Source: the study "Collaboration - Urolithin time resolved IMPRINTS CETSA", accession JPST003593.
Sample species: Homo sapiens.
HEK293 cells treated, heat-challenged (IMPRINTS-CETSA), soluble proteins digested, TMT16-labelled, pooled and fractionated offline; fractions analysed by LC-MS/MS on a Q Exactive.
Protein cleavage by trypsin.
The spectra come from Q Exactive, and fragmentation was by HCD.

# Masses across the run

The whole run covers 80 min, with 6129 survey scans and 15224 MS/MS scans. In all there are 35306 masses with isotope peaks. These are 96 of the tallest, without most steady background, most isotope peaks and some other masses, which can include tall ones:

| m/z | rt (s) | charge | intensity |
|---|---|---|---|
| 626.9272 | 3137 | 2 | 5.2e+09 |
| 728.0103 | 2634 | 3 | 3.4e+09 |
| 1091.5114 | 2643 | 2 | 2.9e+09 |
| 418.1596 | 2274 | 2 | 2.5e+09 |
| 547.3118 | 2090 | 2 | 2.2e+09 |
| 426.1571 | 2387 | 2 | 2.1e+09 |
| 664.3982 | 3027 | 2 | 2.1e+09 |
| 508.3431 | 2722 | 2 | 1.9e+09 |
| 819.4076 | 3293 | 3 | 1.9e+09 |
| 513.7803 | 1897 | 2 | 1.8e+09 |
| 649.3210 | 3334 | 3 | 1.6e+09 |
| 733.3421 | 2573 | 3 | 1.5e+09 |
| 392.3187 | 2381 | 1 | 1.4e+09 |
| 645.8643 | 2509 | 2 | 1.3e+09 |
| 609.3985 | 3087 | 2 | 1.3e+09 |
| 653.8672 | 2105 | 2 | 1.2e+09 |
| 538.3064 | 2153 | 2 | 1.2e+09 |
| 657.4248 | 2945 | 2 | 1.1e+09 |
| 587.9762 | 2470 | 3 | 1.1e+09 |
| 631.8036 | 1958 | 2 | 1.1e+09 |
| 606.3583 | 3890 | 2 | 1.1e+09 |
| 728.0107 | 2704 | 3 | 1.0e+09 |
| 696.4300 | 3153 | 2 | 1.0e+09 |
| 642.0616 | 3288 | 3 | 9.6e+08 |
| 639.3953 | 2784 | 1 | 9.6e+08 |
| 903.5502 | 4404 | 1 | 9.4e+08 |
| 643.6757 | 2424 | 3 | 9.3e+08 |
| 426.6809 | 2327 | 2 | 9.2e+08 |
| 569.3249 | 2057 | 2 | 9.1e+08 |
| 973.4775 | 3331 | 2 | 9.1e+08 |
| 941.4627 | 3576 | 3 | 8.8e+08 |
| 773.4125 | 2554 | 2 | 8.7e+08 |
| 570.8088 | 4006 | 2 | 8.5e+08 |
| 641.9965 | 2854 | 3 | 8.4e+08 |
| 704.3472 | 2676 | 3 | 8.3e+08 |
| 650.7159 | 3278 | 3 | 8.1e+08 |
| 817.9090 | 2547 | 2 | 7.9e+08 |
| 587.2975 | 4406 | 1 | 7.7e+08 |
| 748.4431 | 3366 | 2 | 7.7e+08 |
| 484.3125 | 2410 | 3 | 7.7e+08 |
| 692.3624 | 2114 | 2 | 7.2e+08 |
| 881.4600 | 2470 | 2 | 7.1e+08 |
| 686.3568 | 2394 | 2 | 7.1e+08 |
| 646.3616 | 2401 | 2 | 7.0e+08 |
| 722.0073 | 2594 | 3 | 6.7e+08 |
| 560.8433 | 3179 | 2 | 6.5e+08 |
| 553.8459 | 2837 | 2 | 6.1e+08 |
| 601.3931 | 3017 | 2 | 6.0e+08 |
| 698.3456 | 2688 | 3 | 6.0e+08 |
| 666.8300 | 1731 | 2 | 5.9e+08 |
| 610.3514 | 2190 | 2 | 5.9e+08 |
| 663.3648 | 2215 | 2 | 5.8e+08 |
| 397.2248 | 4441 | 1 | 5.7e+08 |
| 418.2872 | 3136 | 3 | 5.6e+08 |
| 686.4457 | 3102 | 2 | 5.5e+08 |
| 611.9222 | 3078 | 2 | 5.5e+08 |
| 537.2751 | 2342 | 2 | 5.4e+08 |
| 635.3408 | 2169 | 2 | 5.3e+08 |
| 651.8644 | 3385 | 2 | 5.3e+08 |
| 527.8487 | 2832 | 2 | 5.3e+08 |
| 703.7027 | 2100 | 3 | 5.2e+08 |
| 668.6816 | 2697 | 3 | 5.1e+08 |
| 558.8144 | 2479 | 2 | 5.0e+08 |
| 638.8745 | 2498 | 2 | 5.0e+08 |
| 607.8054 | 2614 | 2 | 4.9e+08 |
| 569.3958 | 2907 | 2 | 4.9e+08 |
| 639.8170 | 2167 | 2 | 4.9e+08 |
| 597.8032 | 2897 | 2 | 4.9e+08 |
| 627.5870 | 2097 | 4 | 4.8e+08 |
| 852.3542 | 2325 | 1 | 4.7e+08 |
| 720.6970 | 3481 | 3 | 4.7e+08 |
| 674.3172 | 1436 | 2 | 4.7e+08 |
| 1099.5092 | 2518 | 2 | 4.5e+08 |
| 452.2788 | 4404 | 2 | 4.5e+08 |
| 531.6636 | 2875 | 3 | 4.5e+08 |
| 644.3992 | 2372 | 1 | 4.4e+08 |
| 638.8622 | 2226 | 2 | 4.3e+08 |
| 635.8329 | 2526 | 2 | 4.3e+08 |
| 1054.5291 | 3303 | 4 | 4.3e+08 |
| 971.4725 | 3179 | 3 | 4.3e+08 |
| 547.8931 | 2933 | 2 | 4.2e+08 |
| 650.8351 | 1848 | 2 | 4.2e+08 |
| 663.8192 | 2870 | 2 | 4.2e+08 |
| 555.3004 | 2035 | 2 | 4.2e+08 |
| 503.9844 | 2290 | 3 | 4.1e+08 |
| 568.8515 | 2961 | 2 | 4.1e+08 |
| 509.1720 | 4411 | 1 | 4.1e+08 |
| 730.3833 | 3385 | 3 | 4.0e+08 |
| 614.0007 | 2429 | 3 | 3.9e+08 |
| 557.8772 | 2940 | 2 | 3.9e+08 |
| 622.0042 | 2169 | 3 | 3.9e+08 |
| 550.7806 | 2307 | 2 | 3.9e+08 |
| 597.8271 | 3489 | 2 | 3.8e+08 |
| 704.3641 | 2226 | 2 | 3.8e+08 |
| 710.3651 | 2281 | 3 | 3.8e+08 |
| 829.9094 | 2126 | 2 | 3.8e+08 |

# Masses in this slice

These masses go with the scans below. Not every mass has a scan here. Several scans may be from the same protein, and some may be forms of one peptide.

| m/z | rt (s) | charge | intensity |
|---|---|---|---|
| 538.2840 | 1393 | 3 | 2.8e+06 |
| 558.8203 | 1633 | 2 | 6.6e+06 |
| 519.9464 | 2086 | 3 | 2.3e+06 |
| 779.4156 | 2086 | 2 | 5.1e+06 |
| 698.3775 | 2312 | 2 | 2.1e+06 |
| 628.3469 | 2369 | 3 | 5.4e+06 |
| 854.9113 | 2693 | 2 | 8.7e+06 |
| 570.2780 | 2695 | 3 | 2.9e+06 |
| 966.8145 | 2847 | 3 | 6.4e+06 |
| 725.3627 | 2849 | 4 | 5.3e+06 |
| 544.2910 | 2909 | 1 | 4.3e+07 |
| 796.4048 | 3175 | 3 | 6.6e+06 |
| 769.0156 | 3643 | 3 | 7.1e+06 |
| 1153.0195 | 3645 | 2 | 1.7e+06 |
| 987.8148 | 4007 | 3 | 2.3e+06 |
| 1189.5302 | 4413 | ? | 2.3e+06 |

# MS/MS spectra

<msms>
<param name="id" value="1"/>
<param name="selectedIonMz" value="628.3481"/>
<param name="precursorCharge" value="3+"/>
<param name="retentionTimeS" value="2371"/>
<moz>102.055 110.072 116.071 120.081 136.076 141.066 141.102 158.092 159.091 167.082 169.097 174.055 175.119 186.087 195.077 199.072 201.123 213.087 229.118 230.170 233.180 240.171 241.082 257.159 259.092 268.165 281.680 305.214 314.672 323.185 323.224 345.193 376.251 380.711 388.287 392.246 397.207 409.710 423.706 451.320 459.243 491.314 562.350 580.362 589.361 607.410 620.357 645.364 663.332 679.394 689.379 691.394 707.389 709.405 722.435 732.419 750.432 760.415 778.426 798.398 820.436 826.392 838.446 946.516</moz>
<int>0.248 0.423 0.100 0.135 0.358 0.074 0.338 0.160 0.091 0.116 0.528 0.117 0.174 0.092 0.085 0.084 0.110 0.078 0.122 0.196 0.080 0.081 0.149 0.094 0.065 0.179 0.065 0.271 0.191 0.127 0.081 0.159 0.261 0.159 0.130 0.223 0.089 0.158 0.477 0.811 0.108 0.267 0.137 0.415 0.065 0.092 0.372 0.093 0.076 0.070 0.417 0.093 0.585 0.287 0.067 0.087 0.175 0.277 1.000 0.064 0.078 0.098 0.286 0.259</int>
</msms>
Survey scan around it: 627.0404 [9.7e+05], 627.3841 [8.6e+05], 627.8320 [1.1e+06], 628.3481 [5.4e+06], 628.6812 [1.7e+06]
What each peak is: 451.320 [y1+ +K(tmtpro)], 580.362 [y2+ +E], 709.405 [y3+ +E], 838.446 [y4+ +E], 392.246 [b1+ +(tmtpro)-S], 491.314 [b2+ +V], 620.357 [b3+ +E], 707.389 [b4+ +S], 778.426 [b5+ +A], 946.516 [b7+ +PA], 562.350 [y2-H2O+], 281.680 [y2-H2O++], 691.394 [y3-H2O+], 820.436 [y4-H2O+], 689.379 [b4-H2O+], 760.415 [b5-H2O+], 679.394 [a4+], 750.432 [a5+], 141.102 [AP-CO internal], 169.097 [AP internal], 201.123 [VE-CO internal], 229.118 [VE internal], 241.082 [EE-H2O internal], 259.092 [EE internal], 268.165 [PAV internal], 397.207 [PAVE internal], 102.055 [immonium E], 305.214 [tag ion]
First choice: (tmtpro)-SVESAPAVEEEK(tmtpro)
Confidence: very high
Source protein: TP53-binding protein 1 (TP53BP1, Q12888)

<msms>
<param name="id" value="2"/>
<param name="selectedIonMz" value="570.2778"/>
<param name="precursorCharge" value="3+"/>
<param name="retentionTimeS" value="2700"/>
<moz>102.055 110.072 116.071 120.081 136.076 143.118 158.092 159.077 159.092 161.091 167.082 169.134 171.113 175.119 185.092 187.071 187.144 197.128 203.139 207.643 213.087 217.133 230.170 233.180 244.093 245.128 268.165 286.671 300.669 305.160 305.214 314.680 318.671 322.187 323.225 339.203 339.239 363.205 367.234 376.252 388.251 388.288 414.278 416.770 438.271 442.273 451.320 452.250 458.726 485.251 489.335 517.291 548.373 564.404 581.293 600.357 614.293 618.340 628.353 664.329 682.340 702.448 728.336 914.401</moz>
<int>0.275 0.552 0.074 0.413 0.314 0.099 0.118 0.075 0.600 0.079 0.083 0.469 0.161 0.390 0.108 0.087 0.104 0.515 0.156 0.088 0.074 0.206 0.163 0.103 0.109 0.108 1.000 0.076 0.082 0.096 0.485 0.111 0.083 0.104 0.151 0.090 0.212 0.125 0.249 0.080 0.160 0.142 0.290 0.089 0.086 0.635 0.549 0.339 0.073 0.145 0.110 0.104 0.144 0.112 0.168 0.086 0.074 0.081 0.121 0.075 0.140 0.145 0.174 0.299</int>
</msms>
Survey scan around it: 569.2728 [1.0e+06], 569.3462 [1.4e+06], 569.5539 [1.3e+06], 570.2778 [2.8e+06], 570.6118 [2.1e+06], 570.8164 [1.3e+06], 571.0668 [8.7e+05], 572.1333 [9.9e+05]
What each peak is: 175.119 [y1+ +R], 322.187 [y2+ +F], 485.251 [y3+ +Y], 614.293 [y4+ +E], 728.336 [y5+ +N], 914.401 [y7+ +GE], 452.250 [b1+ +(tmtpro)-M(ox)], 581.293 [b2+ +E], 682.340 [b3+ +T], 158.092 [y1-NH3+], 305.160 [y2-NH3+], 517.291 [b2-CH4SO+], 618.340 [b3-CH4SO+], 664.329 [b3-H2O+], 102.055 [immonium E], 120.081 [immonium F], 136.076 [immonium Y], 305.214 [tag ion]
First choice: (tmtpro)-M(ox)ETLGENEYFR
Confidence: very high
Source protein: E3 ubiquitin-protein ligase CBL (CBL, P22681)

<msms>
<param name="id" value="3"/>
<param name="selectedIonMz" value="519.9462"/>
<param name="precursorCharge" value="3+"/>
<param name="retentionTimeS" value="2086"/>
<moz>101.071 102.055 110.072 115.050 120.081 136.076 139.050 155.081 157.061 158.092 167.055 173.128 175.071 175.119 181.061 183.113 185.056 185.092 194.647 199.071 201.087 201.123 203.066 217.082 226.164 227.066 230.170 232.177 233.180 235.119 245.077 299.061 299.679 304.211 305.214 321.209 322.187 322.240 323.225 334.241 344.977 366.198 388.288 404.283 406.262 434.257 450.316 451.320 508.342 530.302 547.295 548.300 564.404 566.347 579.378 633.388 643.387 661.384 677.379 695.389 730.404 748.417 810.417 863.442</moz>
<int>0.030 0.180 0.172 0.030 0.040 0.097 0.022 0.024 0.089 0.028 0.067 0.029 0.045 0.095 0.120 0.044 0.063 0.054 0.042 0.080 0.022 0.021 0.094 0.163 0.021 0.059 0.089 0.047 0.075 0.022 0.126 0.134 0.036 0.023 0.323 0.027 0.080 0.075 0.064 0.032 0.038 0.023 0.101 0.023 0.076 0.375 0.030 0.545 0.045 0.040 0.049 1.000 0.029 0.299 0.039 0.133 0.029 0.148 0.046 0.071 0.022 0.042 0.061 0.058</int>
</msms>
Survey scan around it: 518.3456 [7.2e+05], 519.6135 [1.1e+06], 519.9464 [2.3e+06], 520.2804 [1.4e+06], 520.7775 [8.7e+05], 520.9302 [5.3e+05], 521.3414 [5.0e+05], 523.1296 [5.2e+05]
What each peak is: 451.320 [y1+ +K(tmtpro)], 226.164 [y1++], 566.347 [y2+ +D], 695.389 [y3+ +E], 810.417 [y4+ +D], 434.257 [b1+ +(tmtpro)-E], 548.300 [b2+ +N], 661.384 [b3+ +L], 748.417 [b4+ +S], 863.442 [b5+ +D], 677.379 [y3-H2O+], 730.404 [b4-H2O+], 406.262 [a1+], 633.388 [a3+], 173.128 [LS-CO internal], 175.071 [SD-CO internal], 183.113 [LS-H2O internal], 185.056 [SD-H2O internal], 201.123 [LS internal], 203.066 [SD internal], 217.082 [DE-CO internal], 227.066 [DE-H2O internal], 245.077 [DE internal], 102.055 [immonium E], 305.214 [tag ion]
First choice: (tmtpro)-ENLSDEDK(tmtpro)
Confidence: very high
Source protein: Plastin-1 (PLS1, Q14651)

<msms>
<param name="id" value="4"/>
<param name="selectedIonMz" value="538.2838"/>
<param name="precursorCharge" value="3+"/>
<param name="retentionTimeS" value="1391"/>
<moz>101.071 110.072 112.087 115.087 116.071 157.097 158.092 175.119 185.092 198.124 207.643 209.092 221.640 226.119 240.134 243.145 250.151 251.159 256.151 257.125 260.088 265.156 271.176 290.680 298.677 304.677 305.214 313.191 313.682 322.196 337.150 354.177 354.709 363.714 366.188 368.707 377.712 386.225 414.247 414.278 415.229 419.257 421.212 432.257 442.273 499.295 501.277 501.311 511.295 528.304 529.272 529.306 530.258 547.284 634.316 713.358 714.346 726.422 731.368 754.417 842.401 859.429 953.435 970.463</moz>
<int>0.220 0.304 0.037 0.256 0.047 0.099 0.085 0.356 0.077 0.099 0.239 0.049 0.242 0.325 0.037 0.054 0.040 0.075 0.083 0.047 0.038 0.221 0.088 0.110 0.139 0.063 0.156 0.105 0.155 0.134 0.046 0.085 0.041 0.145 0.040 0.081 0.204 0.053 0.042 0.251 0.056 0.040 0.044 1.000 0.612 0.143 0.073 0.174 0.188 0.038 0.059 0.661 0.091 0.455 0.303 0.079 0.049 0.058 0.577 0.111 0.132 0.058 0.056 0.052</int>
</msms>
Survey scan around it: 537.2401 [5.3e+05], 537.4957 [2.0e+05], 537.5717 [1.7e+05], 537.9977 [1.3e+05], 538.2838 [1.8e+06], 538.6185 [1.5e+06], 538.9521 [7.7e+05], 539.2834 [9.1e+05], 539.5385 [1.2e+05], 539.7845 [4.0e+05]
What each peak is: 175.119 [y1+ +R], 432.257 [y4+ +GSL], 547.284 [y5+ +N(deam)], 634.316 [y6+ +S], 731.368 [y7+ +P], 366.188 [y7++], 859.429 [y8+ +Q], 442.273 [b1+ +(tmtpro)-H], 221.640 [b1++], 529.306 [b2+ +S], 265.156 [b2++], 313.682 [b3++ +P], 754.417 [b4+ +Q], 377.712 [b4++], 158.092 [y1-NH3+], 271.176 [y2-NH3+], 414.247 [y4-H2O+], 415.229 [y4-NH3+], 529.272 [y5-H2O+], 530.258 [y5-NH3+], 713.358 [y7-H2O+], 714.346 [y7-NH3+], 842.401 [y8-NH3+], 421.212 [y8-H2O++], 970.463 [y9-NH3+], 511.295 [b2-H2O+], 256.151 [b2-H2O++], 304.677 [b3-H2O++], 368.707 [b4-H2O++], 414.278 [a1+], 501.311 [a2+], 726.422 [a4+], 157.097 [SP-CO internal], 185.092 [SP internal], 198.124 [PQ-CO internal], 226.119 [PQ internal], 257.125 [QQ internal], 260.088 [SN(deam)G internal], 354.177 [PQQ internal], 101.071 [immonium Q], 110.072 [immonium H], 112.087 [immonium R-NH3], 305.214 [tag ion]
First choice: (tmtpro)-HSPQQPSN(deam)GSLR
Confidence: very high
Source protein: Tight junction protein 1 (TJP1, Q07157)

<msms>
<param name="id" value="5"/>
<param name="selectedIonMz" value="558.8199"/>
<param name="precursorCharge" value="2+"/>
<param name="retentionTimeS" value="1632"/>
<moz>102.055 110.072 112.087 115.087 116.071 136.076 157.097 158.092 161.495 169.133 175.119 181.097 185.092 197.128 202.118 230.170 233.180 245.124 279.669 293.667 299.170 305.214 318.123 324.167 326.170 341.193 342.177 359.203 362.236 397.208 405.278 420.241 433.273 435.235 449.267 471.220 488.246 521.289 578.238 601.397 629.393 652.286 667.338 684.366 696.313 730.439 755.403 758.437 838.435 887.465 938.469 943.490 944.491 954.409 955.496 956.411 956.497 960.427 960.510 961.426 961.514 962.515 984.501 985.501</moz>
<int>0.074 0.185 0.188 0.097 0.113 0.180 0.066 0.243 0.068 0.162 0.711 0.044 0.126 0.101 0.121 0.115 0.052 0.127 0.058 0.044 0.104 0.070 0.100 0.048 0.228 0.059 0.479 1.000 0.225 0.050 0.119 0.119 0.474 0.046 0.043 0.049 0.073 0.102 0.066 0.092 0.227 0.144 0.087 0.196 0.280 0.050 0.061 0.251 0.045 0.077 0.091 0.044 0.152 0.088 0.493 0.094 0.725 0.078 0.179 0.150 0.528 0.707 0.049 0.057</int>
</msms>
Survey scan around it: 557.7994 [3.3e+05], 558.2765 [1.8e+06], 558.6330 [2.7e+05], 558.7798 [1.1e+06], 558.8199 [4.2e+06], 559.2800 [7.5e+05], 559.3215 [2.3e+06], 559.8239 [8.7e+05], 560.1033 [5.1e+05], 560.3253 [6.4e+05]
What each peak is: 175.119 [y1+ +R], 359.203 [y3+ +PS], 488.246 [y4+ +E], 684.366 [y6+ +PV], 755.403 [y7+ +A], 362.236 [b1+ +(tmtpro)-G], 433.273 [b2+ +A], 629.393 [b4+ +PV], 758.437 [b5+ +E], 158.092 [y1-NH3+], 245.124 [y2-NH3+], 341.193 [y3-H2O+], 342.177 [y3-NH3+], 471.220 [y4-NH3+], 667.338 [y6-NH3+], 405.278 [a2+], 601.397 [a4+], 730.439 [a5+], 326.170 [PVE internal], 397.208 [APVE internal], 102.055 [immonium E], 112.087 [immonium R-NH3], 305.214 [tag ion]
First choice: (tmtpro)-GAPVEPSR
Confidence: high
Source protein: Eukaryotic peptide chain release factor GTP-binding subunit ERF3B (GSPT2, Q8IYD1)

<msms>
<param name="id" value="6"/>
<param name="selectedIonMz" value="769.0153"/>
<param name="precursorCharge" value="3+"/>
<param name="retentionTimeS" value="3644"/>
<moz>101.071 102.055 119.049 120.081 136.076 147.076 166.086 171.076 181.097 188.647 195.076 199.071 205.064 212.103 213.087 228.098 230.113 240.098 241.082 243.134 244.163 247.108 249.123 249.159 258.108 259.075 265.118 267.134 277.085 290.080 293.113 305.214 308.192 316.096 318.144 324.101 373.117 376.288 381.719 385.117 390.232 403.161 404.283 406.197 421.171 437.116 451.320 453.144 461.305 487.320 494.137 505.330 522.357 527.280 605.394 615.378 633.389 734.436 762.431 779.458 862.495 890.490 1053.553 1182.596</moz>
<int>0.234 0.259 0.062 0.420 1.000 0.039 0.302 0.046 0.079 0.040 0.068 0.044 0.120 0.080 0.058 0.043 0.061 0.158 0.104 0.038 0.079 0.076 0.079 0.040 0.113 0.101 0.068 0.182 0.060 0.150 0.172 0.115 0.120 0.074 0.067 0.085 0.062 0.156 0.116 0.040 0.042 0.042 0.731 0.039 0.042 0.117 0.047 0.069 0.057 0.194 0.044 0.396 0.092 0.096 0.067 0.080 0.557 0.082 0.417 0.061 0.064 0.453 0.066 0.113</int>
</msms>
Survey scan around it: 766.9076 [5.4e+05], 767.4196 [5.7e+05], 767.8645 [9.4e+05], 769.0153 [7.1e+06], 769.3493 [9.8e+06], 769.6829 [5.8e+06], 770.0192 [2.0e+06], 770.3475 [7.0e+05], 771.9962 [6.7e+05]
What each peak is: 166.086 [y1+ +F], 267.134 [y2+ +T], 404.283 [b1+ +(tmtpro)-V], 505.330 [b2+ +T], 633.389 [b3+ +Q], 762.431 [b4+ +E], 890.490 [b5+ +Q], 1053.553 [b6+ +Y], 1182.596 [b7+ +E], 249.123 [y2-H2O+], 487.320 [b2-H2O+], 615.378 [b3-H2O+], 376.288 [a1+], 605.394 [a3+], 734.436 [a4+], 862.495 [a5+], 205.064 [M(ox)G internal], 212.103 [TQ-H2O internal], 230.113 [TQ internal], 240.098 [QE-H2O internal], 243.134 [EL internal], 258.108 [QE internal], 259.075 [EM(ox)-H2O internal], 265.118 [YE-CO internal], 277.085 [EM(ox) internal], 290.080 [C(cam)E internal], 293.113 [YE internal], 324.101 [YC(cam) internal], 403.161 [EQY-H2O internal], 406.197 [YEL internal], 421.171 [EQY internal], 437.116 [C(cam)EM(ox) internal], 453.144 [YC(cam)E internal], 494.137 [C(cam)EM(ox)G internal], 101.071 [immonium Q], 102.055 [immonium E], 120.081 [immonium F], 136.076 [immonium Y], 305.214 [tag ion]
First choice: (tmtpro)-VTQEQYELYC(cam)EM(ox)GSTF
Confidence: very high
Source protein: E3 ubiquitin-protein ligase CBL (CBL, P22681) (or a close relative)

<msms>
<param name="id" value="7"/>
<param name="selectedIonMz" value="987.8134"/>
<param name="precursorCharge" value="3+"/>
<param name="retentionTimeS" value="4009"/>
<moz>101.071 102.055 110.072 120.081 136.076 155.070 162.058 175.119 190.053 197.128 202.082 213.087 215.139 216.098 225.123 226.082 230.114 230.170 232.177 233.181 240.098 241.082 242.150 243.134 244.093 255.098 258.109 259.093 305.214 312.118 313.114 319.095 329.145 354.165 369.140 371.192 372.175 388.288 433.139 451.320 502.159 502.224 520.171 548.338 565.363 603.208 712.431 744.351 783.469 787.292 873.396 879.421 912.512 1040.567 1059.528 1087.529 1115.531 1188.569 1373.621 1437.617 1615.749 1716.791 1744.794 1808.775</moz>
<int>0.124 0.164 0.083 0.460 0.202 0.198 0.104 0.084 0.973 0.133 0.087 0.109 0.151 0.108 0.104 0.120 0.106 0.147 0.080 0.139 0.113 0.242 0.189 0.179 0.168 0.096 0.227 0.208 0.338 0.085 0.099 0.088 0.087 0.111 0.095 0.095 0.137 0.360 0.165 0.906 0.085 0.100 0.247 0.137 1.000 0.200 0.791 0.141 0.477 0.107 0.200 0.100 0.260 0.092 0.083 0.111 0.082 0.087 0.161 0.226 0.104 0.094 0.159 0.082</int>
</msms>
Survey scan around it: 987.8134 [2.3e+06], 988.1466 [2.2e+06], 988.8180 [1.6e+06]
What each peak is: 451.320 [y1+ +K(tmtpro)], 565.363 [y2+ +N], 712.431 [y3+ +F], 783.469 [y4+ +A], 912.512 [y5+ +E], 1040.567 [y6+ +Q], 190.053 [b1+ +(ac)-M(ox)], 319.095 [b2+ +E], 433.139 [b3+ +N], 520.171 [b4+ +S], 1437.617 [b12+], 1808.775 [b15+ +LEE], 548.338 [y2-NH3+], 255.098 [b2-CH4SO+], 369.140 [b3-CH4SO+], 502.159 [b4-H2O+], 603.208 [b5-H2O+], 1115.531 [b10-CH4SO+], 1373.621 [b12-CH4SO+], 1615.749 [b14-CH4SO+], 1744.794 [b15-CH4SO+], 162.058 [a1+], 197.128 [TI-H2O internal], 202.082 [NS internal], 215.139 [TI internal], 216.098 [EN-CO internal], 225.123 [EL-H2O internal], 226.082 [EN-H2O internal], 230.114 [QE-CO internal], 240.098 [QE-H2O internal], 241.082 [EE-H2O internal], 242.150 [LQ internal], 243.134 [EL internal], 244.093 [EN internal], 258.109 [QE internal], 259.093 [EE internal], 329.145 [QEA internal], 354.165 [EEL-H2O internal], 371.192 [ELQ internal], 372.175 [EEL internal], 502.224 [SREE internal], 101.071 [immonium Q], 102.055 [immonium E], 120.081 [immonium F], 305.214 [tag ion]
First choice: (ac)-M(ox)ENSTTTISREELEELQEAFNK(tmtpro)
Confidence: very high
Source protein: Plastin-1 (PLS1, Q14651)

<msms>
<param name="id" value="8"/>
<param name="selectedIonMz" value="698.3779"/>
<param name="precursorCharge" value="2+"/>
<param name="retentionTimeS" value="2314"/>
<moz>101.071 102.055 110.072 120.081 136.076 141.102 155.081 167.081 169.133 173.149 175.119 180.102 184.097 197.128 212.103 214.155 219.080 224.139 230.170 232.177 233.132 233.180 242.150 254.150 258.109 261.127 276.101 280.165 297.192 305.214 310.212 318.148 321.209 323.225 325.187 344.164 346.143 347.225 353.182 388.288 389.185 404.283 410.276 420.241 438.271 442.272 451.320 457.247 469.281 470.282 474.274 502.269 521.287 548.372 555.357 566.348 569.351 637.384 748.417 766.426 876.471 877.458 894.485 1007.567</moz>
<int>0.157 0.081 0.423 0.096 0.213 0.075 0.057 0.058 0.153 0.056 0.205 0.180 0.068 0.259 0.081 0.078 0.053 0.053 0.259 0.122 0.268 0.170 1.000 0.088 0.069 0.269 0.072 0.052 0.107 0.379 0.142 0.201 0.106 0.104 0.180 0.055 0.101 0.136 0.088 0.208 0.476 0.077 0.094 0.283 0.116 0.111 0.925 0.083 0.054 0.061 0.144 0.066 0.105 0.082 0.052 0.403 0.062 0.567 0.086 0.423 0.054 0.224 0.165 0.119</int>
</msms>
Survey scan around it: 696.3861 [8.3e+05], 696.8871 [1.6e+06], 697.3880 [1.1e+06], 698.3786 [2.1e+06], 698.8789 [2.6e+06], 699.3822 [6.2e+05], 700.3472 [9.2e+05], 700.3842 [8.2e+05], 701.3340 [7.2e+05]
What each peak is: 451.320 [y1+ +K(tmtpro)], 566.348 [y2+ +D], 637.384 [y3+ +A], 766.426 [y4+ +E], 894.485 [y5+ +Q], 1007.567 [y6+ +L], 242.150 [b3+ +AGL], 389.185 [b4+ +M(ox)], 502.269 [b5+ +L], 748.417 [y4-H2O+], 876.471 [y5-H2O+], 877.458 [y5-NH3+], 224.139 [b3-H2O+], 325.187 [b4-CH4SO+], 438.271 [b5-CH4SO+], 101.071 [a2+], 214.155 [a3+], 474.274 [a5+], 233.132 [LM(ox)-CO internal], 258.109 [QE internal], 261.127 [LM(ox) internal], 318.148 [GLM(ox) internal], 102.055 [immonium E], 305.214 [tag ion]
First choice: AGLM(ox)LQEADK(tmtpro)
Confidence: very high
Source protein: Plastin-1 (PLS1, Q14651)

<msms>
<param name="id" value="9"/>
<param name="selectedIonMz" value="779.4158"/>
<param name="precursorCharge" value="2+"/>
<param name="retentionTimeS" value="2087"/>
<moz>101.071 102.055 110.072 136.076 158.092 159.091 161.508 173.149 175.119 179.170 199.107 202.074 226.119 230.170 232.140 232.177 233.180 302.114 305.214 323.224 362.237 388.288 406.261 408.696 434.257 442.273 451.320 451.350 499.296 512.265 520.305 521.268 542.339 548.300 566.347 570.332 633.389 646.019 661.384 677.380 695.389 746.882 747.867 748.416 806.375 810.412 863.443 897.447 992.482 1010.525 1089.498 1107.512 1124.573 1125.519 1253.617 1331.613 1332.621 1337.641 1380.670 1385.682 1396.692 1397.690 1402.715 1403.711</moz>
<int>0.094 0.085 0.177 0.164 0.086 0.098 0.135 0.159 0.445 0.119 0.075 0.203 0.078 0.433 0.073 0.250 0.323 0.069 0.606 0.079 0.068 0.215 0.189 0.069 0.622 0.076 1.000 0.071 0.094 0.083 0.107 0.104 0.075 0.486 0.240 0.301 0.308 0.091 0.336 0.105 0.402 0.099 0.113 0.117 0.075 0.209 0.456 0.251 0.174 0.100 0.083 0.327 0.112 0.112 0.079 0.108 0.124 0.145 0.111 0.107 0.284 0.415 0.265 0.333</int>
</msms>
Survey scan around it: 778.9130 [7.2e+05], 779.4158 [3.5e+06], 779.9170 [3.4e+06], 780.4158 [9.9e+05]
Same neutral mass as scan 3, in a different charge state and at about the same time. Recurring here: scan 3's b2+, b3+, b4+, b5+, y1+, y2+, y3+ and y4+.
What each peak is: 451.320 [y1+ +K(tmtpro)], 566.347 [y2+ +D], 695.389 [y3+ +E], 810.412 [y4+ +D], 897.447 [y5+ +S], 1010.525 [y6+ +L], 1124.573 [y7+ +N], 434.257 [b1+ +(tmtpro)-E], 548.300 [b2+ +N], 661.384 [b3+ +L], 748.416 [b4+ +S], 863.443 [b5+ +D], 992.482 [b6+ +E], 1107.512 [b7+ +D], 677.380 [y3-H2O+], 1089.498 [b7-H2O+], 406.261 [a1+], 520.305 [a2+], 633.389 [a3+], 102.055 [immonium E], 305.214 [tag ion]
First choice: (tmtpro)-ENLSDEDK(tmtpro)
Confidence: very high
Source protein: Plastin-1 (PLS1, Q14651)

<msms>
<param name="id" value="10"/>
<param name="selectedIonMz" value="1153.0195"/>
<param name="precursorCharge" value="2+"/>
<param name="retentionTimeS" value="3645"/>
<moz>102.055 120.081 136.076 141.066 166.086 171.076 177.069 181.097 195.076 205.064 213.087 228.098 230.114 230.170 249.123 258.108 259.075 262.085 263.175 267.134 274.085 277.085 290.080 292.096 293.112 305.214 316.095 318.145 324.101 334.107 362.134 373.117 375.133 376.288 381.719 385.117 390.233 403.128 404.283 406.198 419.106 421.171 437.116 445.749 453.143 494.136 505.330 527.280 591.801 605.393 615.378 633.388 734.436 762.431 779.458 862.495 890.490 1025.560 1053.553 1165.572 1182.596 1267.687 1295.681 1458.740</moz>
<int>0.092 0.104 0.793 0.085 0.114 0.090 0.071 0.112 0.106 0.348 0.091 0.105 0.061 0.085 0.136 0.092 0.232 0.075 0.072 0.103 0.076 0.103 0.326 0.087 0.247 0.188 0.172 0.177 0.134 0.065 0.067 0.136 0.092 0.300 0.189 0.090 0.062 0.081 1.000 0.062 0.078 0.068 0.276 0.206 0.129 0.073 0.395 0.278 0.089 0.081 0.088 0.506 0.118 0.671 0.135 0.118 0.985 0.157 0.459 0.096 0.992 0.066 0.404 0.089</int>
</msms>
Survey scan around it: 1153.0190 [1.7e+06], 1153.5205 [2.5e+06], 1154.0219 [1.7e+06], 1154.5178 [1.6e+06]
Same neutral mass as scan 6, at another charge and at about the same time. Recurring here: scan 6's b2+, b3+, b4+, b5+, b6+, b7+, y1+ and y2+.
What each peak is: 166.086 [y1+ +F], 267.134 [y2+ +T], 404.283 [b1+ +(tmtpro)-V], 505.330 [b2+ +T], 633.388 [b3+ +Q], 762.431 [b4+ +E], 890.490 [b5+ +Q], 1053.553 [b6+ +Y], 1182.596 [b7+ +E], 1295.681 [b8+ +L], 1458.740 [b9+ +Y], 249.123 [y2-H2O+], 615.378 [b3-H2O+], 1165.572 [b7-NH3+], 376.288 [a1+], 605.393 [a3+], 734.436 [a4+], 862.495 [a5+], 1025.560 [a6+], 1267.687 [a8+], 177.069 [M(ox)G-CO internal], 205.064 [M(ox)G internal], 230.114 [TQ internal], 258.108 [QE internal], 259.075 [EM(ox)-H2O internal], 262.085 [C(cam)E-CO internal], 274.085 [M(ox)GS-H2O internal], 277.085 [EM(ox) internal], 290.080 [C(cam)E internal], 292.096 [M(ox)GS internal], 293.112 [YE internal], 316.095 [EM(ox)G-H2O internal], 324.101 [YC(cam) internal], 334.107 [EM(ox)G internal], 406.198 [YEL internal], 419.106 [C(cam)EM(ox)-H2O internal], 421.171 [EQY internal], 437.116 [C(cam)EM(ox) internal], 453.143 [YC(cam)E internal], 494.136 [C(cam)EM(ox)G internal], 102.055 [immonium E], 120.081 [immonium F], 136.076 [immonium Y], 305.214 [tag ion]
First choice: (tmtpro)-VTQEQYELYC(cam)EM(ox)GSTF
Confidence: very high
Source protein: E3 ubiquitin-protein ligase CBL (CBL, P22681) (or a close relative)

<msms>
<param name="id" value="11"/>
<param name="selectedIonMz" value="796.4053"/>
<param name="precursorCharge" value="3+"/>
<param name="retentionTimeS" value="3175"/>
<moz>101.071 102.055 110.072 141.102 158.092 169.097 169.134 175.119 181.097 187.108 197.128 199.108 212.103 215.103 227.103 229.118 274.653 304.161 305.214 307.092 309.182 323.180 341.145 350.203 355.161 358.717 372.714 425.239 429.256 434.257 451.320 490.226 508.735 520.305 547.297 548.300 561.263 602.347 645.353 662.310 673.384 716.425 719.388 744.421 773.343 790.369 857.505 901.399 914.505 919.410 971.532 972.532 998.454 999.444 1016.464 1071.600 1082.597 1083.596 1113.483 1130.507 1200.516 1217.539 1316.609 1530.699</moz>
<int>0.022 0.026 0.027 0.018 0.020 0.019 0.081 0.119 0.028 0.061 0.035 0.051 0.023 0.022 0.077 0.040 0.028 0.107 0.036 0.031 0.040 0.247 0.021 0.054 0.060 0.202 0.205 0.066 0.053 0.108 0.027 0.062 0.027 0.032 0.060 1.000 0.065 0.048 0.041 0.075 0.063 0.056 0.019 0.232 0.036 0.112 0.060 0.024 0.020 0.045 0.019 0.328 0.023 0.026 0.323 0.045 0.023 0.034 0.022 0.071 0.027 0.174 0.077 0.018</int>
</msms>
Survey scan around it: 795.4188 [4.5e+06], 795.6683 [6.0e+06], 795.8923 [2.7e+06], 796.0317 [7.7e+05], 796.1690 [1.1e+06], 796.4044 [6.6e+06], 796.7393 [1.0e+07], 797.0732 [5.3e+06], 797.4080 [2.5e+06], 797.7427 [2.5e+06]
What each peak is: 175.119 [y1+ +R], 304.161 [y2+ +E], 490.226 [y4+ +GE], 561.263 [y5+ +A], 662.310 [y6+ +T], 790.369 [y7+ +Q], 919.410 [y8+ +E], 1016.464 [y9+ +P], 508.735 [y9++], 1130.507 [y10+ +N], 1217.539 [y11+ +S], 1316.609 [y12+ +V], 1530.699 [y14+ +DV], 434.257 [b1+ +(tmtpro)-E], 548.300 [b2+ +N], 645.353 [b3+ +P], 744.421 [b4+ +V], 857.505 [b5+ +L], 972.532 [b6+ +D], 1071.600 [b7+ +V], 158.092 [y1-NH3+], 773.343 [y7-NH3+], 901.399 [y8-H2O+], 998.454 [y9-H2O+], 999.444 [y9-NH3+], 1113.483 [y10-NH3+], 1200.516 [y11-NH3+], 520.305 [a2+], 716.425 [a4+], 169.097 [VS-H2O internal], 169.134 [PV-CO internal], 187.108 [VS internal], 197.128 [PV internal], 199.108 [PE-CO internal], 212.103 [NP internal], 215.103 [DV internal], 227.103 [PE internal], 229.118 [LD internal], 341.145 [NPE internal], 355.161 [PEQ internal], 425.239 [PVLD internal], 101.071 [immonium Q], 102.055 [immonium E], 305.214 [tag ion]
First choice: (tmtpro)-ENPVLDVVSNPEQTAGEER
Confidence: very high
Source protein: TP53-binding protein 1 (TP53BP1, Q12888)

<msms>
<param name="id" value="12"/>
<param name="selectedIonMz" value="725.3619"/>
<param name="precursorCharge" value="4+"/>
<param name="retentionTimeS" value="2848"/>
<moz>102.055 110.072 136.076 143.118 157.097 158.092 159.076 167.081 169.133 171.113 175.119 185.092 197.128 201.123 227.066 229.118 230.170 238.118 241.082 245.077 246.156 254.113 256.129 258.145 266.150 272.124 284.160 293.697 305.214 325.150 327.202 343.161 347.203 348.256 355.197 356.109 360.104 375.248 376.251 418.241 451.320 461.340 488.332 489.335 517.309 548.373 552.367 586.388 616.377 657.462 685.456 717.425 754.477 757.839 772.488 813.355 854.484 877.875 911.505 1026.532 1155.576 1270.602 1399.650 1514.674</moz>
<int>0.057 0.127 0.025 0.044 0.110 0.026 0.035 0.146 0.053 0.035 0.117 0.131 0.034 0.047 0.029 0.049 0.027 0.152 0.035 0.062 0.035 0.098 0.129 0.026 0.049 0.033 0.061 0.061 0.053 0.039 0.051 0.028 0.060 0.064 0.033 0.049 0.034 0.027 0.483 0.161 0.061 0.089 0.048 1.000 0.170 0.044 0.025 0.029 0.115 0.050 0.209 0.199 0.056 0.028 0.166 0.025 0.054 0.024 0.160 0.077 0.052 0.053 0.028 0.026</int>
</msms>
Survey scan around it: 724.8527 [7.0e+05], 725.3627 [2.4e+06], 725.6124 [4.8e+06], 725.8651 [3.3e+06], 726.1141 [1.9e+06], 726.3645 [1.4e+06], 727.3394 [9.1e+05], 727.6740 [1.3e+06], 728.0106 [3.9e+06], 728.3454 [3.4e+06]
What each peak is: 175.119 [y1+ +R], 246.156 [y2+ +A], 347.203 [y3+ +T], 418.241 [y4+ +A], 517.309 [y5+ +V], 616.377 [y6+ +V], 717.425 [y7+ +T], 854.484 [y8+ +H], 911.505 [y9+ +G], 1026.532 [y10+ +D], 1155.576 [y11+ +E], 1270.602 [y12+ +D], 1399.650 [y13+ +E], 1514.674 [y14+ +D], 757.839 [y14++], 376.251 [b1+ +(tmtpro)-A], 489.335 [b2+ +I], 586.388 [b3+ +P], 685.456 [b4+ +V], 772.488 [b5+ +S], 158.092 [y1-NH3+], 813.355 [y15-H2O++], 877.875 [y16-H2O++], 754.477 [b5-H2O+], 348.256 [a1+], 461.340 [a2+], 657.462 [a4+], 143.118 [AV-CO internal], 157.097 [SP-CO internal], 159.076 [SA internal], 167.081 [SP-H2O internal], 169.133 [PV-CO internal], 171.113 [AV internal], 185.092 [SP internal], 197.128 [PV internal], 201.123 [TV internal], 227.066 [ED-H2O internal], 229.118 [VE internal], 238.118 [PSA-H2O internal], 245.077 [ED internal], 254.113 [SPS-H2O internal], 256.129 [PSA internal], 258.145 [SAV internal], 266.150 [PVS-H2O internal], 272.124 [SPS internal], 284.160 [PVS internal], 343.161 [SPSA internal], 355.197 [PSAV internal], 360.104 [DED internal], 102.055 [immonium E], 110.072 [immonium H], 305.214 [tag ion]
First choice: (tmtpro)-AIPVSPSAVEEDEDEDGHTVVATAR
Confidence: very high
Source protein: Tight junction protein 1 (TJP1, Q07157)

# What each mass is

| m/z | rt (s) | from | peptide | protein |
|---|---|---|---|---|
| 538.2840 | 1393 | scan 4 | (tmtpro)-HSPQQPSN(deam)GSLR | TJP1 |
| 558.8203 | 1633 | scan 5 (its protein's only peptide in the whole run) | (tmtpro)-GAPVEPSR | GSPT2 (rests on one peptide) |
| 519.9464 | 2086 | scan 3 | (tmtpro)-ENLSDEDK(tmtpro) | PLS1 |
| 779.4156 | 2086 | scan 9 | (tmtpro)-ENLSDEDK(tmtpro) | PLS1 |
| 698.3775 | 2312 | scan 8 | AGLM(ox)LQEADK(tmtpro) | PLS1 |
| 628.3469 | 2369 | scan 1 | (tmtpro)-SVESAPAVEEEK(tmtpro) | TP53BP1 |
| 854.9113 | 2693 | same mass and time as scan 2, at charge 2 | (tmtpro)-M(ox)ETLGENEYFR | CBL |
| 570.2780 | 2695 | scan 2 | (tmtpro)-M(ox)ETLGENEYFR | CBL |
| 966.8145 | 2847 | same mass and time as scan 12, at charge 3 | (tmtpro)-AIPVSPSAVEEDEDEDGHTVVATAR | TJP1 |
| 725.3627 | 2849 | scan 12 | (tmtpro)-AIPVSPSAVEEDEDEDGHTVVATAR | TJP1 |
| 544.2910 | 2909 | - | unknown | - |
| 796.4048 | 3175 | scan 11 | (tmtpro)-ENPVLDVVSNPEQTAGEER | TP53BP1 |
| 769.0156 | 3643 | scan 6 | (tmtpro)-VTQEQYELYC(cam)EM(ox)GSTF | CBL (or a close relative) |
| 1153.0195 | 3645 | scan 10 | (tmtpro)-VTQEQYELYC(cam)EM(ox)GSTF | CBL (or a close relative) |
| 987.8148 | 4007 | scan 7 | (ac)-M(ox)ENSTTTISREELEELQEAFNK(tmtpro) | PLS1 |
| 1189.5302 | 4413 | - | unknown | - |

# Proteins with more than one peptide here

- Scans 1 and 11: 2 peptides of TP53-binding protein 1 (TP53BP1, Q12888). These scans cover residues 55-73 and 124-135 of its 1972 residues.
- Scans 2, 6 and 10: 2 peptides of E3 ubiquitin-protein ligase CBL (CBL, P22681). These scans cover residues 106-116 and 363-378 of its 906 residues. 1 of the peptides could also come from a close relative.
- Scans 3, 7, 8 and 9: 3 peptides of Plastin-1 (PLS1, Q14651). These scans cover residues 1-22, 335-344 and 573-580 of its 629 residues.
- Scans 4 and 12: 2 peptides of Tight junction protein 1 (TJP1, Q07157). These scans cover residues 328-339 and 1613-1637 of its 1748 residues.